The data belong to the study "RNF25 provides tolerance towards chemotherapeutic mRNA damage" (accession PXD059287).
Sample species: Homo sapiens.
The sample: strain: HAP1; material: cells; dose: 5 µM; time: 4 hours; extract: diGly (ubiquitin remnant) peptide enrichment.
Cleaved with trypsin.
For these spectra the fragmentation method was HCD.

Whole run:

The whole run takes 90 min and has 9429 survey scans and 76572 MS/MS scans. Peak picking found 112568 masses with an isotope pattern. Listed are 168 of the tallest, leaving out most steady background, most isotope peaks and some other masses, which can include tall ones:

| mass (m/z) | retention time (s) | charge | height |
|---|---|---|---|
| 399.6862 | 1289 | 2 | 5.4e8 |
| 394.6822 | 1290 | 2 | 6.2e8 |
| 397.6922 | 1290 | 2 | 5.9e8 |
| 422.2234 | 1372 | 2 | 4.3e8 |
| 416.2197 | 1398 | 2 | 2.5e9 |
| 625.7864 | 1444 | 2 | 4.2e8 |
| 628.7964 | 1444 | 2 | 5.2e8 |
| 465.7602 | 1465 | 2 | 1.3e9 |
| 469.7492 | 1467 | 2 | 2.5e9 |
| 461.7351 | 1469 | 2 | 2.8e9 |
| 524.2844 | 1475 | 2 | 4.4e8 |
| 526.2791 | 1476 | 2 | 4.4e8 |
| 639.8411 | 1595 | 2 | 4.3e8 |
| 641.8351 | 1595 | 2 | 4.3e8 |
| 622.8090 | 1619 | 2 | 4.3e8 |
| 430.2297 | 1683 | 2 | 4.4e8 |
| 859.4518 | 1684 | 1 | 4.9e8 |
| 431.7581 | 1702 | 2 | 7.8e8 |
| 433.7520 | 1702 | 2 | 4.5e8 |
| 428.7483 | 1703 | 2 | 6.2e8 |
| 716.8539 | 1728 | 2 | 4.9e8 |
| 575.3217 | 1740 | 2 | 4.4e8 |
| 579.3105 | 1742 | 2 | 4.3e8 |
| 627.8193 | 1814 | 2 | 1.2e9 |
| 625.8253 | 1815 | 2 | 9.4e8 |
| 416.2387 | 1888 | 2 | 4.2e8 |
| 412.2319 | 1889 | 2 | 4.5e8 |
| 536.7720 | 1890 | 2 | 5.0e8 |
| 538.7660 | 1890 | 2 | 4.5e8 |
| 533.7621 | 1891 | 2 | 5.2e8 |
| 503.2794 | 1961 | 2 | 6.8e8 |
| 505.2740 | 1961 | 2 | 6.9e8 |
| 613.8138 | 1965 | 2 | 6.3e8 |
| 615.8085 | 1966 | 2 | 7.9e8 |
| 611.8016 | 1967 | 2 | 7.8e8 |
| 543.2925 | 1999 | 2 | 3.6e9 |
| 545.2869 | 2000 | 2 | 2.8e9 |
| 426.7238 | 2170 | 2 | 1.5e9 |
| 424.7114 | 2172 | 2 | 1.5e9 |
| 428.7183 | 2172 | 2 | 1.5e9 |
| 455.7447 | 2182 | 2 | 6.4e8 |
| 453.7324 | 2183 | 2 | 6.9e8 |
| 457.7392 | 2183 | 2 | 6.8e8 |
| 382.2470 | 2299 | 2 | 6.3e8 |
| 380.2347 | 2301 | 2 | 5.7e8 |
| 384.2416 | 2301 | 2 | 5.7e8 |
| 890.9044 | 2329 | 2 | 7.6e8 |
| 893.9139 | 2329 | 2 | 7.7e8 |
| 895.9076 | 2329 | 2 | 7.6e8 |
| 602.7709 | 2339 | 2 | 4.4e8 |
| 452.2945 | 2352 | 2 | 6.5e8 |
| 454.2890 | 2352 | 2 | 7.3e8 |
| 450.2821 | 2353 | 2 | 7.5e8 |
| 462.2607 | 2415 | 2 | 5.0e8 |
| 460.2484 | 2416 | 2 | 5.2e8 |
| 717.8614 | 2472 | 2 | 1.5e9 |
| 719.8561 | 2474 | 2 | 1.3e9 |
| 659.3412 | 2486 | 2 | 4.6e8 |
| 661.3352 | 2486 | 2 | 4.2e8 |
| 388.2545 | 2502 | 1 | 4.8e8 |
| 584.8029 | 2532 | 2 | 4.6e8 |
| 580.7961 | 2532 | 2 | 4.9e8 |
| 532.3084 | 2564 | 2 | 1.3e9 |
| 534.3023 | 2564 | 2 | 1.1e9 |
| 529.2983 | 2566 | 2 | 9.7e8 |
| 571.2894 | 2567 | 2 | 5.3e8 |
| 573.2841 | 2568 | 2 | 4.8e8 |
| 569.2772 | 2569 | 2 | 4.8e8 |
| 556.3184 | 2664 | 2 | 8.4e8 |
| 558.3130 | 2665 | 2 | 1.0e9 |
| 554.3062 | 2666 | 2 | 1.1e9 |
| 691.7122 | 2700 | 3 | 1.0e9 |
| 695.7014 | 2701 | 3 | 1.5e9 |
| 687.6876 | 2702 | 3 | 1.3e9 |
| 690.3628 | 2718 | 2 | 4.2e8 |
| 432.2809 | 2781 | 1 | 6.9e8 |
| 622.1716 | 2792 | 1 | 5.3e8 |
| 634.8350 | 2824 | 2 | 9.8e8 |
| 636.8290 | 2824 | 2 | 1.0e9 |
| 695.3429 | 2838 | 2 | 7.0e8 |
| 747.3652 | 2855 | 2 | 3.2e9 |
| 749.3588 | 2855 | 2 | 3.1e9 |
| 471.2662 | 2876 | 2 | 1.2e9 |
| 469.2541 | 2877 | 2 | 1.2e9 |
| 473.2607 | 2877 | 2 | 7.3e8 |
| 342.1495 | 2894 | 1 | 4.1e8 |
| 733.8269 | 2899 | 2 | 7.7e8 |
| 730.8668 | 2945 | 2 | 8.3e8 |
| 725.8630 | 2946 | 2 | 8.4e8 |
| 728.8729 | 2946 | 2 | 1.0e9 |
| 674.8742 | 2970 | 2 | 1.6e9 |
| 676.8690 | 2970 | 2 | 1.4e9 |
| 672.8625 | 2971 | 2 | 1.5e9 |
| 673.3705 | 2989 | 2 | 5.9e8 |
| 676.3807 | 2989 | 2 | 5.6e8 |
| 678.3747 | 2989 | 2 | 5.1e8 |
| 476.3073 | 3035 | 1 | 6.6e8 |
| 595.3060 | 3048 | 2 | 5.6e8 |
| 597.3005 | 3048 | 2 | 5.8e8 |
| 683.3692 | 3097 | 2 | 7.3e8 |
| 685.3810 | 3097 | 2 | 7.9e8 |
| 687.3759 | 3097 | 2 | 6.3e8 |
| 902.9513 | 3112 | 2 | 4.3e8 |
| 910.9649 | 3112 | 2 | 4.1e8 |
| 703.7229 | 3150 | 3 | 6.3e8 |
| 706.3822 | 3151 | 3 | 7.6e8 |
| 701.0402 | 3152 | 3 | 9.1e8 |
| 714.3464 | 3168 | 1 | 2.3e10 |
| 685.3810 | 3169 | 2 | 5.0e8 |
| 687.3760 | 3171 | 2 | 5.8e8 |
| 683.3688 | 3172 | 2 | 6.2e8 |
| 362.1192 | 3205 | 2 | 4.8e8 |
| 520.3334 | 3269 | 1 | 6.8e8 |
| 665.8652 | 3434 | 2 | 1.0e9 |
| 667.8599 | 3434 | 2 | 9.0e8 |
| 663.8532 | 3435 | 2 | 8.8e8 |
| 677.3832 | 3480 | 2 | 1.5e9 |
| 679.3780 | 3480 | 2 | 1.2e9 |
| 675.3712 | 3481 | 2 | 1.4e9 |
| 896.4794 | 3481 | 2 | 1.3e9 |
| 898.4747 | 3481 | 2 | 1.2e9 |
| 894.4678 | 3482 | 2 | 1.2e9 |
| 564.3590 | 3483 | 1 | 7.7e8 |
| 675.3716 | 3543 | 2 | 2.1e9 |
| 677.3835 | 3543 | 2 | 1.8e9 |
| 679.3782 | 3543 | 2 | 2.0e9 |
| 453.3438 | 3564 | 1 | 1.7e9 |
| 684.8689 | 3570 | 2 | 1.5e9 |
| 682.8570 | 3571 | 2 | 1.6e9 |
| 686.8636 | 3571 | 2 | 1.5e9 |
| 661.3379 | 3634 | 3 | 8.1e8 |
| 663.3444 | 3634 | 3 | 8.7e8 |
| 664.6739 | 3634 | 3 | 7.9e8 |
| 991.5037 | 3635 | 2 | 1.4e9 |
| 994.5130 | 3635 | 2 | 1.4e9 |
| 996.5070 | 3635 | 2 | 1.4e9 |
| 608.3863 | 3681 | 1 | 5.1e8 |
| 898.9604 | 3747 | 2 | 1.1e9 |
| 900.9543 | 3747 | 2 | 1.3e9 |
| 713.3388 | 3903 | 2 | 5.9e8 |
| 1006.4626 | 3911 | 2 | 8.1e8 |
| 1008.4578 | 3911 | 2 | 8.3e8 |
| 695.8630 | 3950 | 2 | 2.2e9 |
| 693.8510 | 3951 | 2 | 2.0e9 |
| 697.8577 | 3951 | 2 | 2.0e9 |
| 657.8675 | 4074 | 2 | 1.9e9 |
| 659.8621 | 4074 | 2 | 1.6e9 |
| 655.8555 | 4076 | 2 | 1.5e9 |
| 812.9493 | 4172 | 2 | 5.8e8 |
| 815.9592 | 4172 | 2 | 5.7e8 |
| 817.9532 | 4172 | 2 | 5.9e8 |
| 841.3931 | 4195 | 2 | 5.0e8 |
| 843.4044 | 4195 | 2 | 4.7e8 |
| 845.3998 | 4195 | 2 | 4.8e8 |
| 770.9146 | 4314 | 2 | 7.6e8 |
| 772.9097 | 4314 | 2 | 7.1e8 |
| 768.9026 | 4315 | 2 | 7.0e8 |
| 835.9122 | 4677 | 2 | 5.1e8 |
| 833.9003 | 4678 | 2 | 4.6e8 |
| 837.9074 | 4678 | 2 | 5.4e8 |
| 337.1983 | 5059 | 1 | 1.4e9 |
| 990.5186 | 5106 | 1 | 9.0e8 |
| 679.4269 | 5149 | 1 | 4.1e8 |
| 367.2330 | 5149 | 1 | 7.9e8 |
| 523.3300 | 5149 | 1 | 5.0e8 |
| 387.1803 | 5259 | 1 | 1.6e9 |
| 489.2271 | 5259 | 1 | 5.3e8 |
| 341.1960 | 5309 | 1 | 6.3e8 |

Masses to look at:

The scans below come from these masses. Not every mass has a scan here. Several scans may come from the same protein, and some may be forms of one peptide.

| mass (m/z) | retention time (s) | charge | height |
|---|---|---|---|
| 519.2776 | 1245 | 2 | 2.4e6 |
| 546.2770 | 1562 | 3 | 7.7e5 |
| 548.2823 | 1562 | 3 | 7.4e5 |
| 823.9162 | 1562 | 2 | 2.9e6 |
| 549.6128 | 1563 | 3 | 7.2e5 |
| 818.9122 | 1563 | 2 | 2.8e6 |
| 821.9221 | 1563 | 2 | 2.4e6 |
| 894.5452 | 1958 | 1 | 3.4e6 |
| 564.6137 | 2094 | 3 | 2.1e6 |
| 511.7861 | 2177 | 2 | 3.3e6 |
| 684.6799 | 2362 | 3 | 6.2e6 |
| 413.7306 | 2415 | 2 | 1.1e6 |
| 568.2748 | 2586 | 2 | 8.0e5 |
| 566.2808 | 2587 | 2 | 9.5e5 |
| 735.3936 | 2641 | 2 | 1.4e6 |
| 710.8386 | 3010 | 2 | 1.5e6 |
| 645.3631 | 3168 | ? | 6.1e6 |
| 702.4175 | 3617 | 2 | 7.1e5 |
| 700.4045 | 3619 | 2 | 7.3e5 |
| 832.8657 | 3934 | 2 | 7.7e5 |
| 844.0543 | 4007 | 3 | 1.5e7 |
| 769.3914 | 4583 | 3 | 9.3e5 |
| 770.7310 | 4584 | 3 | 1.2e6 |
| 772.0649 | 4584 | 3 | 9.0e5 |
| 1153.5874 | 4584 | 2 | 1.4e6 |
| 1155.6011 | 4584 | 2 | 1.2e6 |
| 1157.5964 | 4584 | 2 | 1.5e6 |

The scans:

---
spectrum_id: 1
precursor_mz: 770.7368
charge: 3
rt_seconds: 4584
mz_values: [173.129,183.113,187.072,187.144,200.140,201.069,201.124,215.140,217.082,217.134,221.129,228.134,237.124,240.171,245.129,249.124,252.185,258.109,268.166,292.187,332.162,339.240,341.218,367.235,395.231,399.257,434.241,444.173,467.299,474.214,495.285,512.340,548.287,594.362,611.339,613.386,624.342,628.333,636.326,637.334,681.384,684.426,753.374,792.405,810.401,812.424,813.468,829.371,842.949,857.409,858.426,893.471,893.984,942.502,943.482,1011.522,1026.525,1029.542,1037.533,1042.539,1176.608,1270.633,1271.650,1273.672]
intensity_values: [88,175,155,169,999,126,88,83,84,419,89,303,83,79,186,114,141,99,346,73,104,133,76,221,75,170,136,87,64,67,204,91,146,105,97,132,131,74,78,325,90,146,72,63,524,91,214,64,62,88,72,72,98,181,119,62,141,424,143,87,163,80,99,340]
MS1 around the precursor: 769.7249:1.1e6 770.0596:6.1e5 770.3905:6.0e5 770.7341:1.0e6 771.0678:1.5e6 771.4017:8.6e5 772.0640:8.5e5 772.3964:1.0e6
Peak identities:
252.185,y2
399.257,y3
512.340,y4
613.386,y5
684.426,y6
813.468,y7
942.502,y8
1029.542,y9
1176.608,y10
1273.672,y11
637.334,y11^2
228.134,b2
495.285,b5
594.362,b6
1037.533,b10
1011.522,y9-H2O
628.333,y11-H2O^2
200.140,a2
467.299,a5
187.072,internal EG
187.144,internal TL-CO
215.140,internal TL
217.082,internal SE
217.134,internal PF-CO
221.129,internal FT-CO
245.129,internal PF
249.124,internal FT
258.109,internal QE
268.166,internal LPG
332.162,internal PFS
341.218,internal LVQ
367.235,internal PGLV
444.173,internal QEGE
Putative peptide: NLPGLVQEGEPFSEEATLFTK[+4.0251]
Confidence in the match: 99%
Source protein: Staphylococcal nuclease domain-containing protein 1 (SND1, Q7KZF4)

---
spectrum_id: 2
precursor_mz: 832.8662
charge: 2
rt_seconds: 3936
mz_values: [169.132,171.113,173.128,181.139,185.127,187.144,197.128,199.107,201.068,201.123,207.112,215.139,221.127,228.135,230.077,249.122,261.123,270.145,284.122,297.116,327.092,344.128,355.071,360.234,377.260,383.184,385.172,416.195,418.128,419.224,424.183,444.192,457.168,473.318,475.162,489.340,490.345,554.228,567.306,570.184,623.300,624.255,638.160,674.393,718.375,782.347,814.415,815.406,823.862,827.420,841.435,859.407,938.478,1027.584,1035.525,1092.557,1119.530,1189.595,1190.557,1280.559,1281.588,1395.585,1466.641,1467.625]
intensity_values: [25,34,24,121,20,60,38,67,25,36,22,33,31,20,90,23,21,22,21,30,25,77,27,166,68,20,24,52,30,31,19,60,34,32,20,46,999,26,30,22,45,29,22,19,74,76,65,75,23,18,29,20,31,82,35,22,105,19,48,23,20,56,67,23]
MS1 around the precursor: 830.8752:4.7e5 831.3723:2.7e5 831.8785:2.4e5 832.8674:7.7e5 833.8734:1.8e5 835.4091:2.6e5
Peak identities:
383.184,y2
567.306,y4
859.407,y6
1119.530,y8
1190.557,y9
230.077,b2
475.162,b4
327.092,b3-NH3
823.862,parent-H2O^2
Putative peptide: DNNMAPYYEALC[+125.0477]K[+8.0142]
Confidence in the match: 75%
Alternative assignments: other [25%]
Source protein: 26S proteasome non-ATPase regulatory subunit 6 (PSMD6, Q15008), if the peptide is right

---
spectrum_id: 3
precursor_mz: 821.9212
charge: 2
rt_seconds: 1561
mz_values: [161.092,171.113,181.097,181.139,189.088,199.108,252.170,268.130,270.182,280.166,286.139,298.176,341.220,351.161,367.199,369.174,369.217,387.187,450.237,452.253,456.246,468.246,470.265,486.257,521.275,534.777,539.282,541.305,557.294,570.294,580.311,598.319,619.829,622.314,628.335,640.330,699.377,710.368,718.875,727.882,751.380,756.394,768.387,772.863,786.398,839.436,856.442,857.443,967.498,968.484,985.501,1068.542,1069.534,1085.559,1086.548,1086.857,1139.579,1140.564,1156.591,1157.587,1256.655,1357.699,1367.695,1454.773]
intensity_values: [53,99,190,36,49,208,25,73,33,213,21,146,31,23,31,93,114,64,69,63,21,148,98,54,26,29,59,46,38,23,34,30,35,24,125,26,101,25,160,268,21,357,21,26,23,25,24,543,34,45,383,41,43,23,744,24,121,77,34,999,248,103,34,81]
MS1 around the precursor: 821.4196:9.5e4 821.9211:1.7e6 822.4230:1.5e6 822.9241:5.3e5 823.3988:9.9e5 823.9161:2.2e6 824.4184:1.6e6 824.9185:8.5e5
Peak identities:
181.139,y1
369.217,y3
470.265,y4
541.305,y5
628.335,y6
699.377,y7
756.394,y8
857.443,y9
985.501,y10
1086.548,y11
1157.587,y12
1256.655,y13
1357.699,y14
1454.773,y15
727.882,y15^2
189.088,b2
286.139,b3
387.187,b4
486.257,b5
557.294,b6
786.398,b8
452.253,y4-H2O
839.436,y9-H2O
967.498,y10-H2O
968.484,y10-NH3
1068.542,y11-H2O
1069.534,y11-NH3
534.777,y11-H2O^2
1139.579,y12-H2O
1140.564,y12-NH3
570.294,y12-H2O^2
619.829,y13-H2O^2
718.875,y15-H2O^2
268.130,b3-H2O
369.174,b4-H2O
468.246,b5-H2O
539.282,b6-H2O
640.330,b7-H2O
768.387,b8-H2O
161.092,a2
171.113,internal VA
181.097,internal PT-H2O
199.108,internal PT
280.166,internal PTV-H2O
298.176,internal PTV
598.319,internal PTVATQ
Putative peptide: TSPTVATQTGASATSTR[+6.0201]
Confidence in the match: 99%
Source protein: Protein FAM117B (FAM117B, Q6P1L5)

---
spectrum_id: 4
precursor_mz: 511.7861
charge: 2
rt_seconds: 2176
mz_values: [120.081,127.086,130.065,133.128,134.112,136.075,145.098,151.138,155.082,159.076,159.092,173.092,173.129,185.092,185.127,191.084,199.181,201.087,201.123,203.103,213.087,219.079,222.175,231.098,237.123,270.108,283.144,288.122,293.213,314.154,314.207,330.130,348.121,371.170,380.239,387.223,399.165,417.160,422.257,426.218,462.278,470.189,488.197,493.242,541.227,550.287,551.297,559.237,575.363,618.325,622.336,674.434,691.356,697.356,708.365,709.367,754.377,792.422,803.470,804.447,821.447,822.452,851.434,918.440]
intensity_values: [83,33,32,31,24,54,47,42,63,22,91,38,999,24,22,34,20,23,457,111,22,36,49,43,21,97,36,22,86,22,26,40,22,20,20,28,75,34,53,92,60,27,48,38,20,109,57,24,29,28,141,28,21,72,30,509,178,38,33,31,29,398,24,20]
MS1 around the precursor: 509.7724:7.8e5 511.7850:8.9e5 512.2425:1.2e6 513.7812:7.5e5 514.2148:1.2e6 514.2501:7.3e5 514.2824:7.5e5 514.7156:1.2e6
Peak identities:
151.138,y1
222.175,y2
293.213,y3
422.257,y4
551.297,y5
622.336,y6
709.367,y7
822.452,y8
201.123,b2
314.207,b3
133.128,y1-H2O
134.112,y1-NH3
691.356,y7-H2O
804.447,y8-H2O
173.129,a2
159.076,internal SA
173.092,internal AE-CO
201.087,internal AE
330.130,internal AEE
417.160,internal SAEE
Putative peptide: SLLSAEEAAK[+4.0251]
Confidence in the match: 99%
Source protein: Staphylococcal nuclease domain-containing protein 1 (SND1, Q7KZF4)

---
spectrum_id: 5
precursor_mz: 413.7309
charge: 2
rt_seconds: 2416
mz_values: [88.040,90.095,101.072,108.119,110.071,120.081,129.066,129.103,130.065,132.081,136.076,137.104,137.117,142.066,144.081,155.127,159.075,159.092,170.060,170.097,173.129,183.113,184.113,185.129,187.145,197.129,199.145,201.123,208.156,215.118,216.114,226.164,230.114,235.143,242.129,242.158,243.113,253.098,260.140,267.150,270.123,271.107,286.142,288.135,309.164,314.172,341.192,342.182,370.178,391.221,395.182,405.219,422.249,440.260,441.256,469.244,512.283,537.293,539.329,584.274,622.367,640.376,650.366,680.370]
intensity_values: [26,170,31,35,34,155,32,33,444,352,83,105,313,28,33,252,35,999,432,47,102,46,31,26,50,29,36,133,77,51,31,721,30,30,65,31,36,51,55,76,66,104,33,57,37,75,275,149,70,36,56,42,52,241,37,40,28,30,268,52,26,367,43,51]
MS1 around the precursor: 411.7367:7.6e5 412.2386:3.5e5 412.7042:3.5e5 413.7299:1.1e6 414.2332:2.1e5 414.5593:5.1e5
Peak identities:
155.127,y1
226.164,y2
539.329,y5
640.376,y6
288.135,b2
137.117,y1-H2O
622.367,y6-H2O
270.123,b2-H2O
260.140,a2
405.219,parent-NH3^2
314.172,internal EAI
159.092,immonium W
Putative peptide: WTEAIAK[+8.0142]
Confidence in the match: 98%
Source protein: Arf-GAP with Rho-GAP domain, ANK repeat and PH domain-containing protein 2 (ARAP2, Q8WZ64)

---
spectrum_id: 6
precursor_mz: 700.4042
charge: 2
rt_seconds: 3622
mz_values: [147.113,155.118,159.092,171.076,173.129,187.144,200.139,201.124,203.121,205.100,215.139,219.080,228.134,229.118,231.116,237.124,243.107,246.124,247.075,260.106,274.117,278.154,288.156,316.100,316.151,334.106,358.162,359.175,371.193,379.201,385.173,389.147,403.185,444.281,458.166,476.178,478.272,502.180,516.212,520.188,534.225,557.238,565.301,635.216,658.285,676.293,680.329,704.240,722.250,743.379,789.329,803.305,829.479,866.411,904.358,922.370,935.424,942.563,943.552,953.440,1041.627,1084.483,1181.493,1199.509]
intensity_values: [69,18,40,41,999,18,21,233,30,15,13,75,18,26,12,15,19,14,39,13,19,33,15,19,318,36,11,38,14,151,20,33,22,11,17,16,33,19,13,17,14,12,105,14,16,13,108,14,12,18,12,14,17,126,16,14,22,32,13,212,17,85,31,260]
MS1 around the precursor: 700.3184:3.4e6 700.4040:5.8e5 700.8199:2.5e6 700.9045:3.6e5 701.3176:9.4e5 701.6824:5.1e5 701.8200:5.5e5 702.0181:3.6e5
Peak identities:
147.113,y1
829.479,y8
942.563,y9
1041.627,y10
231.116,b2
359.175,b3
203.121,a2
Putative peptide: VMQVLNADAIVVK
Confidence in the match: 90%
Source protein: Staphylococcal nuclease domain-containing protein 1 (SND1, Q7KZF4)

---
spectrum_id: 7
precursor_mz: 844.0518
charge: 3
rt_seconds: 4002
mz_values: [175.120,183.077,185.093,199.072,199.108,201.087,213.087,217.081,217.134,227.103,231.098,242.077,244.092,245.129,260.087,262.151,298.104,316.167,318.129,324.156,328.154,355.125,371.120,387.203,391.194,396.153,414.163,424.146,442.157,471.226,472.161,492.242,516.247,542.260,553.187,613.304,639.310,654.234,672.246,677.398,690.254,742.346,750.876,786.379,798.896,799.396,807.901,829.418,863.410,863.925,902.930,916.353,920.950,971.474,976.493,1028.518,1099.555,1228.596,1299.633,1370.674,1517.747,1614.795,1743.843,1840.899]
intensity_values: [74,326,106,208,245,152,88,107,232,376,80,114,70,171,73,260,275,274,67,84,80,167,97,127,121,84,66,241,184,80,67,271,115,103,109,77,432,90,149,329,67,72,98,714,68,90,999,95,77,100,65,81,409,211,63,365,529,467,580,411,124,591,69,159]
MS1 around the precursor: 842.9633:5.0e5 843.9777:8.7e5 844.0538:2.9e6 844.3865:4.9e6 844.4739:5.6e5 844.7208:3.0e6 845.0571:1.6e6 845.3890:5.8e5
Peak identities:
175.120,y1
262.151,y2
391.194,y3
492.242,y4
639.310,y5
786.379,y6
1028.518,y7
1099.555,y8
1228.596,y9
1299.633,y10
1370.674,y11
1517.747,y12
1614.795,y13
807.901,y13^2
1743.843,y14
1840.899,y15
920.950,y15^2
971.474,y16^2
201.087,b2
690.254,b7
916.353,b9
798.896,y13-H2O^2
863.410,y14-H2O^2
183.077,b2-H2O
298.104,b3-H2O
355.125,b4-H2O
442.157,b5-H2O
672.246,b7-H2O
199.072,internal SE-H2O
199.108,internal TP
213.087,internal ET-H2O
217.081,internal SE
217.134,internal PF-CO
227.103,internal PE
231.098,internal ET
242.077,internal DGS-H2O
244.092,internal ADG
245.129,internal PF
260.087,internal DGS
316.167,internal PFA
318.129,internal SET
324.156,internal PEP
328.154,internal ETP
387.203,internal PFAA
471.226,internal PEPF
516.247,internal PFAAE
542.260,internal PEPFA
613.304,internal PEPFAA
799.396,y13-H2O^2+i
Putative peptide: EADGSETPEPFAAEAK[+114.0429]FFTESR
Confidence in the match: 99%
Source protein: Staphylococcal nuclease domain-containing protein 1 (SND1, Q7KZF4)

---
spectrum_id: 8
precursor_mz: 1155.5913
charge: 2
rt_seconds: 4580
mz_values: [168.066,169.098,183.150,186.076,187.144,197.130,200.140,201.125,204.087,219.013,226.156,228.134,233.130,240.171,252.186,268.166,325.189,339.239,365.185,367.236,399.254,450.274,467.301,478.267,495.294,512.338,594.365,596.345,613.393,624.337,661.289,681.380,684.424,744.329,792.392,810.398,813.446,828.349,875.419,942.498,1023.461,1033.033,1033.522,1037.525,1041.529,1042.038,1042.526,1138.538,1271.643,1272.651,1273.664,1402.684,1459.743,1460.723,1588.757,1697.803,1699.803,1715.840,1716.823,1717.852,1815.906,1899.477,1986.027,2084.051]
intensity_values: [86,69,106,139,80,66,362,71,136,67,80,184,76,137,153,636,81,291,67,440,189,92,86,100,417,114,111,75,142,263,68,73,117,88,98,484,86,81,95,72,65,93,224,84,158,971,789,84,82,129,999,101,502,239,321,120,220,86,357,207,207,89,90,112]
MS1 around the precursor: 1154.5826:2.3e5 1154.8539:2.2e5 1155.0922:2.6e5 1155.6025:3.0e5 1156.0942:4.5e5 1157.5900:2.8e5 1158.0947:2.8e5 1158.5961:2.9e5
Same neutral mass as scan 1, in a different charge state and at about the same time. Recurring here: scan 1's b10, y2, y3, y4, y5, y6, y8 and y11.
Peak identities:
252.186,y2
399.254,y3
512.338,y4
613.393,y5
684.424,y6
942.498,y8
1273.664,y11
1402.684,y12
1459.743,y13
1588.757,y14
1716.823,y15
1815.906,y16
1986.027,y18
1042.038,y19^2
228.134,b2
325.189,b3
495.294,b5
594.365,b6
1037.525,b10
1697.803,b16
1699.803,y15-NH3
1033.033,y19-H2O^2
1033.522,y19-NH3^2
365.185,b4-NH3
478.267,b5-NH3
200.140,a2
467.301,a5
268.166,internal LPG
367.236,internal PGLV
624.337,internal PGLVQE
661.289,internal PFSEEA
Putative peptide: NLPGLVQEGEPFSEEATLFTK[+4.0251]
Confidence in the match: 99%
Source protein: Staphylococcal nuclease domain-containing protein 1 (SND1, Q7KZF4)

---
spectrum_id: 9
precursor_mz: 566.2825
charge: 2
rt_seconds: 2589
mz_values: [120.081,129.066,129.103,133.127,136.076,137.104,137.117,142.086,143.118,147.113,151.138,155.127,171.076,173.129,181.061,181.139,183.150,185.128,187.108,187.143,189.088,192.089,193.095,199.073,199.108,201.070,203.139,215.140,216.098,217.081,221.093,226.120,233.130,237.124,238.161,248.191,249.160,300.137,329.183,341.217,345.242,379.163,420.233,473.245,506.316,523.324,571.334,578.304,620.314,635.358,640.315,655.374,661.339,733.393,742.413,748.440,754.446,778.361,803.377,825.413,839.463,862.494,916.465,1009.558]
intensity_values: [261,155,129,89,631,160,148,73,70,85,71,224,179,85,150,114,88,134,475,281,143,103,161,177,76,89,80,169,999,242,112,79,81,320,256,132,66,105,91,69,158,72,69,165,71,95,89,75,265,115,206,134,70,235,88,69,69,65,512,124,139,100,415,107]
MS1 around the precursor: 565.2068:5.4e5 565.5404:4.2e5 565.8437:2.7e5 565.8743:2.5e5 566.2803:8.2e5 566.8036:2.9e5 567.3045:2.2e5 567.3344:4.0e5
Peak identities:
181.139,y1
238.161,y2
640.315,y5
803.377,y6
916.465,y7
216.098,b2
329.183,b3
199.073,b2-NH3
136.076,immonium Y
Putative peptide: SQIYTWDGR[+6.0201]
Confidence in the match: 99%
Source protein: Cap-specific mRNA (nucleoside-2'-O-)-methyltransferase 1 (CMTR1, Q8N1G2)

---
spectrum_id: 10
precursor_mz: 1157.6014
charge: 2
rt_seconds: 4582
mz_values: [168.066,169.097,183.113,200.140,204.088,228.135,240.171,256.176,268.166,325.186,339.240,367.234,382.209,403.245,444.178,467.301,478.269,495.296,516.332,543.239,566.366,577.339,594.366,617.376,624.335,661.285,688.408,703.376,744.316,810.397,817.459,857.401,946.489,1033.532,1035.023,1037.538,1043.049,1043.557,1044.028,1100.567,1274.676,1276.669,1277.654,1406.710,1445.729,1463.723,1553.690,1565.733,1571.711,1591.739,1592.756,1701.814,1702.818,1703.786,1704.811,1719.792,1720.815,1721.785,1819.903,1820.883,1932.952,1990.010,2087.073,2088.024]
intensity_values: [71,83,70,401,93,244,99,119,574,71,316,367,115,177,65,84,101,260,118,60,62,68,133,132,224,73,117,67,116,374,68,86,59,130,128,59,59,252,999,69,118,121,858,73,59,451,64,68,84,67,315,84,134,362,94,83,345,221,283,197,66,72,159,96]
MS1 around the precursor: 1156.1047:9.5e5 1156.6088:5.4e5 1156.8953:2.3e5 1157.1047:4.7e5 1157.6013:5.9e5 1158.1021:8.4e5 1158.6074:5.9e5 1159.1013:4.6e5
Relative to scan 1, the neutral mass is about 4.00 Da heavier. Recurring here: scan 1's b2, b5, b6 and b10. Shifted by that mass: that scan's y4 to 516.332, y5 to 617.376, y7 to 817.459, y8 to 946.489, y9 to 1033.532.
Peak identities:
256.176,y2
403.245,y3
516.332,y4
617.376,y5
688.408,y6
817.459,y7
946.489,y8
1033.532,y9
1277.654,y11
1406.710,y12
1463.723,y13
1592.756,y14
1720.815,y15
1819.903,y16
1932.952,y17
1990.010,y18
2087.073,y19
1044.028,y19^2
1100.567,y20^2
228.135,b2
325.186,b3
382.209,b4
495.296,b5
594.366,b6
1037.538,b10
1445.729,y13-H2O
1702.818,y15-H2O
1703.786,y15-NH3
1035.023,y19-H2O^2
478.269,b5-NH3
577.339,b6-NH3
200.140,a2
467.301,a5
566.366,a6
268.166,internal LPG
367.234,internal PGLV
624.335,internal PGLVQE
661.285,internal PFSEEA
Putative peptide: NLPGLVQEGEPFSEEATLFTK[+8.0142]
Confidence in the match: 90%
Source protein: Staphylococcal nuclease domain-containing protein 1 (SND1, Q7KZF4)

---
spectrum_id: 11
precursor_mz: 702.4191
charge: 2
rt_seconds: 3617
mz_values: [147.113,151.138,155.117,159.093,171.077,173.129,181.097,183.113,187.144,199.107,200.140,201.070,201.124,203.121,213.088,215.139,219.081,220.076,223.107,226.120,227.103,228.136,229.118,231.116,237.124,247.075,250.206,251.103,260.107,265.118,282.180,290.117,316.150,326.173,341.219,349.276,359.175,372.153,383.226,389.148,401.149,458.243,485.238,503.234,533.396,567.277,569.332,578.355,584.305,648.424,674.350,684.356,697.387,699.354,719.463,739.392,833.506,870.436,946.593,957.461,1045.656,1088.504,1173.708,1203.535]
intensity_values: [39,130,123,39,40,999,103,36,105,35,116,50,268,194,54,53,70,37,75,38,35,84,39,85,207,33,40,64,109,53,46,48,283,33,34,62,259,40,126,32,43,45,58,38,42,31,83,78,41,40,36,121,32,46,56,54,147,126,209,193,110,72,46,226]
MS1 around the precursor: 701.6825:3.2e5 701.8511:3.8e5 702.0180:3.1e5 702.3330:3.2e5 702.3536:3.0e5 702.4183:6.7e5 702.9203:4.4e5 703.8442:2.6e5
Against scan 6, this peptide measures about 4.03 Da heavier. Shared peaks include that scan's b2 and b3. Moved by the same mass: that scan's y1 to 151.138, y8 to 833.506, y9 to 946.593, y10 to 1045.656.
Peak identities:
151.138,y1
250.206,y2
349.276,y3
533.396,y5
648.424,y6
719.463,y7
833.506,y8
946.593,y9
1045.656,y10
1173.708,y11
231.116,b2
359.175,b3
458.243,b4
578.355,y11-H2O^2
203.121,a2
341.219,internal QVL
372.153,internal NADA
Putative peptide: VMQVLNADAIVVK[+4.0251]
Confidence in the match: 99%
Source protein: Staphylococcal nuclease domain-containing protein 1 (SND1, Q7KZF4)

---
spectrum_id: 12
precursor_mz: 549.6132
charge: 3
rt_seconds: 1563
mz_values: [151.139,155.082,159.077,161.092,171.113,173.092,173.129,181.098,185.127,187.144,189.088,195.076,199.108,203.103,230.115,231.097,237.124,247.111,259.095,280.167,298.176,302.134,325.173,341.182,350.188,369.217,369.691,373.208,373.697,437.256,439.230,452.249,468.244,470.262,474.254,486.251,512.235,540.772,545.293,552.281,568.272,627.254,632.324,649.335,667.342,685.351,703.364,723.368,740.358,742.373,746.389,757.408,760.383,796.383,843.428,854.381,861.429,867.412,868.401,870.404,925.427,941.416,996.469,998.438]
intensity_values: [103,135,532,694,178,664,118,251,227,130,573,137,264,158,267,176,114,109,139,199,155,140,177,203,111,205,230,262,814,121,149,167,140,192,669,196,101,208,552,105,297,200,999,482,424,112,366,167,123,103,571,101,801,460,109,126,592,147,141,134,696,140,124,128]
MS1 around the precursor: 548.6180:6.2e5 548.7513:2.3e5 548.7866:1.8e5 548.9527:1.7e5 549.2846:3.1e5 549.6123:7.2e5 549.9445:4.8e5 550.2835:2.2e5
Relative to scan 3, the neutral mass is about 3.99 Da heavier. The peaks in common include that scan's b2 and b5. Moved by the same mass: that scan's y1 to 185.127, y3 to 373.208, y4 to 474.254, y5 to 545.293, y6 to 632.324.
Peak identities:
185.127,y1
373.208,y3
474.254,y4
545.293,y5
632.324,y6
703.364,y7
760.383,y8
861.429,y9
189.088,b2
486.251,b5
685.351,y7-H2O
742.373,y8-H2O
843.428,y9-H2O
468.244,b5-H2O
161.092,a2
230.115,internal TGA
280.167,internal PTV-H2O
298.176,internal PTV
470.262,internal PTVAT
Putative peptide: TSPTVATQTGASATSTR[+10.0083]
Confidence in the match: 99%
Source protein: Protein FAM117B (FAM117B, Q6P1L5)

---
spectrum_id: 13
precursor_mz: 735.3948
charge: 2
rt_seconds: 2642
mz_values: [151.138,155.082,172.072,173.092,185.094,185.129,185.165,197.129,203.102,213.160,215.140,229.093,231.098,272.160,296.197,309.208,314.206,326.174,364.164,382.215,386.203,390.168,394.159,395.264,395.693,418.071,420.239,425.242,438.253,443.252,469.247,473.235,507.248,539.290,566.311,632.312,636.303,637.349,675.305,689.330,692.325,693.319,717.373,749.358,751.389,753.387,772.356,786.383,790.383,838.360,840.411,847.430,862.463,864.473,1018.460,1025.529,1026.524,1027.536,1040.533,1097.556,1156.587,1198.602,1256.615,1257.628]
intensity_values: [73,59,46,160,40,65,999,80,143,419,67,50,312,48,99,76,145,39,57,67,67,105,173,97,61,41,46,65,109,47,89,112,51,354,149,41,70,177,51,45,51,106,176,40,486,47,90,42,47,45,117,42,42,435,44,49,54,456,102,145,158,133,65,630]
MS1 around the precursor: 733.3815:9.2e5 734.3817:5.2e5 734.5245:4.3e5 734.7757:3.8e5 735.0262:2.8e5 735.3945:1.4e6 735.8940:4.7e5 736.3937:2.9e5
Peak identities:
151.138,y1
309.208,y3
438.253,y4
566.311,y5
637.349,y6
751.389,y7
864.473,y8
1027.536,y9
1156.587,y10
1257.628,y11
213.160,b2
314.206,b3
443.252,b4
420.239,y4-H2O
296.197,b3-H2O
425.242,b4-H2O
185.165,a2
197.129,internal IT-H2O
203.102,internal TE-CO
215.140,internal IT
231.098,internal TE
394.159,internal TEY
507.248,internal ITEY
Putative peptide: VITEYLNAQESAK[+4.0251]
Confidence in the match: 99%
Source protein: Staphylococcal nuclease domain-containing protein 1 (SND1, Q7KZF4)

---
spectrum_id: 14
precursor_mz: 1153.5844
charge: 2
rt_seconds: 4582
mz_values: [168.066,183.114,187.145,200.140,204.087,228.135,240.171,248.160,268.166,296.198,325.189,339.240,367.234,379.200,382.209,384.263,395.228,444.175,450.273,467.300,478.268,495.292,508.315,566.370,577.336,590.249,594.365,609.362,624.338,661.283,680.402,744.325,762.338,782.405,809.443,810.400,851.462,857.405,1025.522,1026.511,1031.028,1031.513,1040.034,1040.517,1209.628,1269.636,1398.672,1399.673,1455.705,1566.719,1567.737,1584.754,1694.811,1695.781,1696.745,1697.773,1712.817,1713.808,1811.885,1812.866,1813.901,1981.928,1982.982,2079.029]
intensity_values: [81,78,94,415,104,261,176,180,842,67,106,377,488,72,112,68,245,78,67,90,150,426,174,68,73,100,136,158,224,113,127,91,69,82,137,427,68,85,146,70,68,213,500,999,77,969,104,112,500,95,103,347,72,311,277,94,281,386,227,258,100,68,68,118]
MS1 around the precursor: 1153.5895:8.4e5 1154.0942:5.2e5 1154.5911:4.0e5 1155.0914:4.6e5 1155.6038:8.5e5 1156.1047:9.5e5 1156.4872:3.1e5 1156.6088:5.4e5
Against scan 8, the neutral mass is about 4.01 Da lighter. Recurring here: that scan's b2, b3, b5, b6 and b16. Moved by the same mass: scan 8's y4 to 508.315, y6 to 680.402, y11 to 1269.636, y12 to 1398.672, y13 to 1455.705.
Peak identities:
248.160,y2
395.228,y3
508.315,y4
609.362,y5
680.402,y6
809.443,y7
1025.522,y9
1269.636,y11
1398.672,y12
1455.705,y13
1584.754,y14
1712.817,y15
1811.885,y16
2079.029,y19
1040.034,y19^2
228.135,b2
325.189,b3
382.209,b4
495.292,b5
594.365,b6
851.462,b8
1697.773,b16
1566.719,y14-H2O
1567.737,y14-NH3
1694.811,y15-H2O
1695.781,y15-NH3
1031.028,y19-H2O^2
1031.513,y19-NH3^2
478.268,b5-NH3
577.336,b6-NH3
200.140,a2
467.300,a5
566.370,a6
268.166,internal LPG
367.234,internal PGLV
444.175,internal QEGE
590.249,internal PFSEE
624.338,internal PGLVQE
661.283,internal PFSEEA
1399.673,y12+i
1713.808,y15+i
Putative peptide: NLPGLVQEGEPFSEEATLFTK
Confidence in the match: 99%
Source protein: Staphylococcal nuclease domain-containing protein 1 (SND1, Q7KZF4)

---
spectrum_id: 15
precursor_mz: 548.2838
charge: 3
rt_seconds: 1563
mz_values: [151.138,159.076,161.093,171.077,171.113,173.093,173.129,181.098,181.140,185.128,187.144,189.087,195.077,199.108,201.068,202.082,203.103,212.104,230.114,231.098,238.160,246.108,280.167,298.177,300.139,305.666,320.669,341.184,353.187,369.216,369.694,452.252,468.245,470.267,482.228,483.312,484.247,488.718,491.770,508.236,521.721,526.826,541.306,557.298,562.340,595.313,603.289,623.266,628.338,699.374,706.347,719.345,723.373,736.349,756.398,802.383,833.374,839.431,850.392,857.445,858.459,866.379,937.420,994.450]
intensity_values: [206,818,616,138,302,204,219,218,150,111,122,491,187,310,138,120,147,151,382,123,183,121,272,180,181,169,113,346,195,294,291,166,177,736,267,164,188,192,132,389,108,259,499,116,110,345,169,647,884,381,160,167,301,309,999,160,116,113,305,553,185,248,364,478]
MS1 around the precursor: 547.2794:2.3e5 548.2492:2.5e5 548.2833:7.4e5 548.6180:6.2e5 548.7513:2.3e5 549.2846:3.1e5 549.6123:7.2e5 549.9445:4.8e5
The same neutral mass as scan 3, at another charge and at about the same time. The peaks in common include that scan's y1, y3, y4, y5, y6, y7, y8 and y9.
Peak identities:
181.140,y1
369.216,y3
470.267,y4
541.306,y5
628.338,y6
699.374,y7
756.398,y8
857.445,y9
189.087,b2
557.298,b6
305.666,y6-H2O^2
341.184,y7-H2O^2
369.694,y8-H2O^2
839.431,y9-H2O
484.247,y10-H2O^2
171.077,b2-H2O
468.245,b5-H2O
161.093,a2
159.076,internal TG
171.113,internal VA
173.093,internal AT
181.098,internal PT-H2O
199.108,internal PT
212.104,internal TQ-H2O
230.114,internal TQ
280.167,internal PTV-H2O
298.177,internal PTV
Putative peptide: TSPTVATQTGASATSTR[+6.0201]
Confidence in the match: 99%
Source protein: Protein FAM117B (FAM117B, Q6P1L5)

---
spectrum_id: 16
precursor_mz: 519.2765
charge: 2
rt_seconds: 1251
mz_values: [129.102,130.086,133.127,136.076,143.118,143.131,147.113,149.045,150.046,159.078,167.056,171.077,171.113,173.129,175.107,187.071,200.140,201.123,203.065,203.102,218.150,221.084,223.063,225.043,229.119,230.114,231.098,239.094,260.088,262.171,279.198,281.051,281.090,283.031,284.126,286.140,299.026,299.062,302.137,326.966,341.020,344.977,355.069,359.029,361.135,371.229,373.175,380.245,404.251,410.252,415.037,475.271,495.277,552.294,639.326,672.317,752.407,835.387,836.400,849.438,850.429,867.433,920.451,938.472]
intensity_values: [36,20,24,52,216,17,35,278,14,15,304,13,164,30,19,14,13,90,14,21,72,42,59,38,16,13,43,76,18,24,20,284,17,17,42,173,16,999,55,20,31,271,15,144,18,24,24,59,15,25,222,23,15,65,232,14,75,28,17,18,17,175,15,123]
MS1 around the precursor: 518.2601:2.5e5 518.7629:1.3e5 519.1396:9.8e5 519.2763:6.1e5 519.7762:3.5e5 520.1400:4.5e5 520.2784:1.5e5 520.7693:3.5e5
Peak identities:
279.198,y2
380.245,y3
495.277,y4
552.294,y5
639.326,y6
752.407,y7
867.433,y8
938.472,y9
171.113,b2
286.140,b3
133.127,y1-H2O
262.171,y2-NH3
143.118,a2
260.088,internal SGD
361.135,internal SGDT
373.175,internal DISG
Putative peptide: VADISGDTQK[+4.0251]
Confidence in the match: 99%
Source protein: Staphylococcal nuclease domain-containing protein 1 (SND1, Q7KZF4)

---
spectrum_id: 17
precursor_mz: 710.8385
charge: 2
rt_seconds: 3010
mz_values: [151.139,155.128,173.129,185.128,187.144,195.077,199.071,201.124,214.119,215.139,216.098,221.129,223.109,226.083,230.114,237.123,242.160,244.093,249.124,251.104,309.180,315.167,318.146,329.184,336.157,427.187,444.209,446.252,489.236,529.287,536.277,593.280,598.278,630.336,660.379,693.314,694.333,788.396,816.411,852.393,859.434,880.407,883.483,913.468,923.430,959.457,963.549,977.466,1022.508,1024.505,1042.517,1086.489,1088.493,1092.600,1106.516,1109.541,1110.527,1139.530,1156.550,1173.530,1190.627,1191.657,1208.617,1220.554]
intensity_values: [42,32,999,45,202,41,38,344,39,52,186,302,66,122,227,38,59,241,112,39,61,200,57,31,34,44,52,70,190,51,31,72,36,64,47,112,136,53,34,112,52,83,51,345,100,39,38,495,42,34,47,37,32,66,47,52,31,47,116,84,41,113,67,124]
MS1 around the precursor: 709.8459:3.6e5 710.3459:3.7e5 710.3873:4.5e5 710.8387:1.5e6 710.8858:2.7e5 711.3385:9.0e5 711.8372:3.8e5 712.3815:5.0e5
Peak identities:
155.128,y1
242.160,y2
446.252,y4
593.280,y5
694.333,y6
880.407,y7
977.466,y8
489.236,y8^2
1106.516,y9
1220.554,y10
201.124,b2
315.167,b3
444.209,b4
529.287,y5-CH4SO
630.336,y6-CH4SO
816.411,y7-CH4SO
913.468,y8-CH4SO
959.457,y8-H2O
1042.517,y9-CH4SO
1088.493,y9-H2O
1156.550,y10-CH4SO
427.187,b4-NH3
173.129,a2
214.119,internal VN
216.098,internal NE-CO
226.083,internal NE-H2O
244.093,internal NE
Putative peptide: TVNEPWTM[+15.9949]GFSK[+8.0142]
Confidence in the match: 99%
Source protein: Cap-specific mRNA (nucleoside-2'-O-)-methyltransferase 1 (CMTR1, Q8N1G2)

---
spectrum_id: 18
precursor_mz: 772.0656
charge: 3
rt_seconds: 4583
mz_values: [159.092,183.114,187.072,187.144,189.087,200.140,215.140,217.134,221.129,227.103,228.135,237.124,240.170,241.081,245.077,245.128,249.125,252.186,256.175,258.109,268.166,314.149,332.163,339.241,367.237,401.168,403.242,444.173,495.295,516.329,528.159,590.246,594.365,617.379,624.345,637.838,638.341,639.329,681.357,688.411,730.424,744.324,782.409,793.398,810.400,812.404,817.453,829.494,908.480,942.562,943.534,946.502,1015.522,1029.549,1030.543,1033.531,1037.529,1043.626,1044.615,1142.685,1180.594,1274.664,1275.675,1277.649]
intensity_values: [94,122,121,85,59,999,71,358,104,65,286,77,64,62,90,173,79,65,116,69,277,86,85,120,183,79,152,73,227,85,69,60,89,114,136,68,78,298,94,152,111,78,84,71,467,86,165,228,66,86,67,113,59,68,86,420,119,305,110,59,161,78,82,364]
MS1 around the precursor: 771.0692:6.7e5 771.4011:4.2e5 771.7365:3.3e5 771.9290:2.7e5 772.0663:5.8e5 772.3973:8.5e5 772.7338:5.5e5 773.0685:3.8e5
The same neutral mass as scan 10, in a different charge state and at about the same time. The peaks in common include that scan's y3, y4, y5, y6, y7, y8, y9 and y11.
Peak identities:
256.175,y2
403.242,y3
516.329,y4
617.379,y5
688.411,y6
817.453,y7
946.502,y8
1033.531,y9
1180.594,y10
1277.649,y11
639.329,y11^2
228.135,b2
495.295,b5
594.365,b6
908.480,b9
1037.529,b10
1015.522,y9-H2O
200.140,a2
187.072,internal EG
187.144,internal TL-CO
215.140,internal TL
217.134,internal PF-CO
221.129,internal FT-CO
227.103,internal EP
245.128,internal PF
249.125,internal FT
258.109,internal QE
268.166,internal LPG
314.149,internal PFS-H2O
332.163,internal PFS
367.237,internal PGLV
444.173,internal QEGE
590.246,internal PFSEE
Putative peptide: NLPGLVQEGEPFSEEATLFTK[+8.0142]
Confidence in the match: 99%
Source protein: Staphylococcal nuclease domain-containing protein 1 (SND1, Q7KZF4)

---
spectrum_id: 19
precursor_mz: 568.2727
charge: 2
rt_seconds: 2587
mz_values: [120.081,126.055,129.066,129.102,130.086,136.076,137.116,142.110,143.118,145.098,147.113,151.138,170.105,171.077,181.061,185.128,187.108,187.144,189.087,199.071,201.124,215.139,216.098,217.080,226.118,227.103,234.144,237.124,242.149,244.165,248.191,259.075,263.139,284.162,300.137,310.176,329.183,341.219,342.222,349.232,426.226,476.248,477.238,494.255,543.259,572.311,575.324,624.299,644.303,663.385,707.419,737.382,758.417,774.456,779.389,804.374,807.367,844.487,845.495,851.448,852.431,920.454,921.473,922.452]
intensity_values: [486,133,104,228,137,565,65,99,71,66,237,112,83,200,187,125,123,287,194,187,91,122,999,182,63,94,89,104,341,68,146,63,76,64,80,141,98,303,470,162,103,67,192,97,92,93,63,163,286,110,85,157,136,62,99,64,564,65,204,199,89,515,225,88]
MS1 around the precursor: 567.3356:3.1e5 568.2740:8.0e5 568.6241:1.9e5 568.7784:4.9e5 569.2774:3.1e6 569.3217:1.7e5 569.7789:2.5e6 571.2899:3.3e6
Against scan 9, this peptide measures about 3.98 Da heavier. The peaks in common include scan 9's b2 and b3. Shifted by that mass: scan 9's y2 to 242.149, y5 to 644.303, y6 to 807.367, y7 to 920.454.
Peak identities:
185.128,y1
242.149,y2
543.259,y4
644.303,y5
807.367,y6
920.454,y7
216.098,b2
329.183,b3
199.071,b2-NH3
136.076,immonium Y
Putative peptide: SQIYTWDGR[+10.0083]
Confidence in the match: 99%
Source protein: Cap-specific mRNA (nucleoside-2'-O-)-methyltransferase 1 (CMTR1, Q8N1G2)

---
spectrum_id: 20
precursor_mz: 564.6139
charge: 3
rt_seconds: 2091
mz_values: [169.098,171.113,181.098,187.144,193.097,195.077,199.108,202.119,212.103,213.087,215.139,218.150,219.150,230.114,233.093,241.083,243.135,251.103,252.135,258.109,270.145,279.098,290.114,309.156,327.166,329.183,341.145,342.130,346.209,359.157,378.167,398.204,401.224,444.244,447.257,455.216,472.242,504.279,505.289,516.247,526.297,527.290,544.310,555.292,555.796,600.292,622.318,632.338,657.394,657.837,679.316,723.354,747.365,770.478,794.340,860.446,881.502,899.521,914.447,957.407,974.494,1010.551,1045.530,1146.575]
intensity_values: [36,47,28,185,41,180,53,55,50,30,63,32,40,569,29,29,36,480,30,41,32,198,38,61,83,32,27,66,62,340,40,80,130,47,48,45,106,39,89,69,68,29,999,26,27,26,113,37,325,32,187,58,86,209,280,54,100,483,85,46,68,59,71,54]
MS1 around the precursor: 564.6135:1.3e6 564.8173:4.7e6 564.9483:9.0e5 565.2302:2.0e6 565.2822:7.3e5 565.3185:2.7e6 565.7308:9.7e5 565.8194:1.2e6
Peak identities:
504.279,y3
632.338,y4
747.365,y5
860.446,y6
974.494,y7
1045.530,y8
1146.575,y9
622.318,y10^2
657.837,y11^2
279.098,b2
378.167,b3
251.103,a2
Putative peptide: DYVAPTANLDQK[+114.0429]DK
Confidence in the match: 75%
Alternative assignments: DYVAPTANLDQKDK[+114.0429] [25%]
The site of the modification is ambiguous.
Source protein: Staphylococcal nuclease domain-containing protein 1 (SND1, Q7KZF4)
Probably co-isolated: TQEIIPTQAK (2+), giving y2 218.150, b2 230.114, y3 346.209, b3 359.157, y4 447.257, b4 472.242, y5 544.310, y6 657.394, y7 770.478, y8 899.521

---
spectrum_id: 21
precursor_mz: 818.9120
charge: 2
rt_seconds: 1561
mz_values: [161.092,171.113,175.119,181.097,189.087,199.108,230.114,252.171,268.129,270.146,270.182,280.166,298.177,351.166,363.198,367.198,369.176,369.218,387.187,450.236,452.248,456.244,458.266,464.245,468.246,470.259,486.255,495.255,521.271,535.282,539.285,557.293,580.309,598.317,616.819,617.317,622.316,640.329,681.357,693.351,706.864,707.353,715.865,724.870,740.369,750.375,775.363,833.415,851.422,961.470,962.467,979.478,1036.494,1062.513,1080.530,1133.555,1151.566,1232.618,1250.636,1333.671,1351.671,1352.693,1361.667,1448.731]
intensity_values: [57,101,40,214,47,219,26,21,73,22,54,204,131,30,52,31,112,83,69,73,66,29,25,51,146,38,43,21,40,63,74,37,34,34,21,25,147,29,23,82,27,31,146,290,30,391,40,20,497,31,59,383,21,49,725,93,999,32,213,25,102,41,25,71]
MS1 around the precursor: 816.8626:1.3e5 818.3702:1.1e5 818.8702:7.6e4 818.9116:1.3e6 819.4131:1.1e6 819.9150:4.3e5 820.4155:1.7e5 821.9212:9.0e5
Relative to scan 3, the neutral mass is about 6.02 Da lighter. Shared peaks include that scan's b2, b4, b5 and b6. Shifted by that mass: scan 3's y1 to 175.119, y3 to 363.198, y4 to 464.245, y5 to 535.282, y6 to 622.316.
Peak identities:
175.119,y1
363.198,y3
464.245,y4
535.282,y5
622.316,y6
693.351,y7
750.375,y8
851.422,y9
979.478,y10
1080.530,y11
1151.566,y12
1250.636,y13
1351.671,y14
1448.731,y15
724.870,y15^2
189.087,b2
387.187,b4
486.255,b5
557.293,b6
833.415,y9-H2O
961.470,y10-H2O
1062.513,y11-H2O
1133.555,y12-H2O
1232.618,y13-H2O
616.819,y13-H2O^2
1333.671,y14-H2O
715.865,y15-H2O^2
268.129,b3-H2O
369.176,b4-H2O
468.246,b5-H2O
539.285,b6-H2O
640.329,b7-H2O
161.092,a2
171.113,internal VA
181.097,internal PT-H2O
199.108,internal PT
230.114,internal TQ
280.166,internal PTV-H2O
298.177,internal PTV
470.259,internal PTVAT
598.317,internal PTVATQ
617.317,y13-H2O^2+i
Putative peptide: TSPTVATQTGASATSTR
Confidence in the match: 99%
Source protein: Protein FAM117B (FAM117B, Q6P1L5)

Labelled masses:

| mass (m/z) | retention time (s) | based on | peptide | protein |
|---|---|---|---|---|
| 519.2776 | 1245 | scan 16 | VADISGDTQK[+4.0251] | SND1 |
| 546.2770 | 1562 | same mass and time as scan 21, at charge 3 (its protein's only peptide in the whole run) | TSPTVATQTGASATSTR | FAM117B (rests on one peptide) |
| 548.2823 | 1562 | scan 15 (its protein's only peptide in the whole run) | TSPTVATQTGASATSTR[+6.0201] | FAM117B (rests on one peptide) |
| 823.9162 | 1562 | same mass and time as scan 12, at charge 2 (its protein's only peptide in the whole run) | TSPTVATQTGASATSTR[+10.0083] | FAM117B (rests on one peptide) |
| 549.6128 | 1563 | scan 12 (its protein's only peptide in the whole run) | TSPTVATQTGASATSTR[+10.0083] | FAM117B (rests on one peptide) |
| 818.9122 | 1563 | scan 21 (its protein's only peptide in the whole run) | TSPTVATQTGASATSTR | FAM117B (rests on one peptide) |
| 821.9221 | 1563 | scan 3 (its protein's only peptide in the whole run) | TSPTVATQTGASATSTR[+6.0201] | FAM117B (rests on one peptide) |
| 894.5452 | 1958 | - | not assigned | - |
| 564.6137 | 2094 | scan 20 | DYVAPTANLDQK[+114.0429]DK (site uncertain) | SND1 |
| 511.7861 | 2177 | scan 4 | SLLSAEEAAK[+4.0251] | SND1 |
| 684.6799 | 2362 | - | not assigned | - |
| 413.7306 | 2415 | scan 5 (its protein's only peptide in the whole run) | WTEAIAK[+8.0142] | ARAP2 (rests on one peptide) |
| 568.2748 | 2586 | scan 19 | SQIYTWDGR[+10.0083] | CMTR1 |
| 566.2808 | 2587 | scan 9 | SQIYTWDGR[+6.0201] | CMTR1 |
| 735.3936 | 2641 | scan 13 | VITEYLNAQESAK[+4.0251] | SND1 |
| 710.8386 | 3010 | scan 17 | TVNEPWTM[+15.9949]GFSK[+8.0142] | CMTR1 |
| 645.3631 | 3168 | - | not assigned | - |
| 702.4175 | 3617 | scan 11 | VMQVLNADAIVVK[+4.0251] | SND1 |
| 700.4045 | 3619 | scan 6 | VMQVLNADAIVVK | SND1 |
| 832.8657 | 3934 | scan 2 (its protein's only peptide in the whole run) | DNNMAPYYEALC[+125.0477]K[+8.0142] (uncertain) | PSMD6, if the peptide is right (rests on one peptide) |
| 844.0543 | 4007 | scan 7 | EADGSETPEPFAAEAK[+114.0429]FFTESR | SND1 |
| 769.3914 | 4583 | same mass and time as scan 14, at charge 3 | NLPGLVQEGEPFSEEATLFTK | SND1 |
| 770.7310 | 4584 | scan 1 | NLPGLVQEGEPFSEEATLFTK[+4.0251] | SND1 |
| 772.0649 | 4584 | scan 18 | NLPGLVQEGEPFSEEATLFTK[+8.0142] | SND1 |
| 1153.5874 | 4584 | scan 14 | NLPGLVQEGEPFSEEATLFTK | SND1 |
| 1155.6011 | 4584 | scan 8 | NLPGLVQEGEPFSEEATLFTK[+4.0251] | SND1 |
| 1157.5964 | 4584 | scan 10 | NLPGLVQEGEPFSEEATLFTK[+8.0142] | SND1 |

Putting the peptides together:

- Scans 1, 4, 6, 7, 8, 10, 11, 13, 14, 16, 18 and 20: 7 peptides of Staphylococcal nuclease domain-containing protein 1 (SND1, Q7KZF4). These scans cover residues 234-255, 328-341, 347-359, 504-513, 566-586, 642-651 and 874-886 of its 910 residues.
- Scans 9, 17 and 19: 2 peptides of Cap-specific mRNA (nucleoside-2'-O-)-methyltransferase 1 (CMTR1, Q8N1G2). These scans cover residues 609-617 and 753-764 of its 835 residues.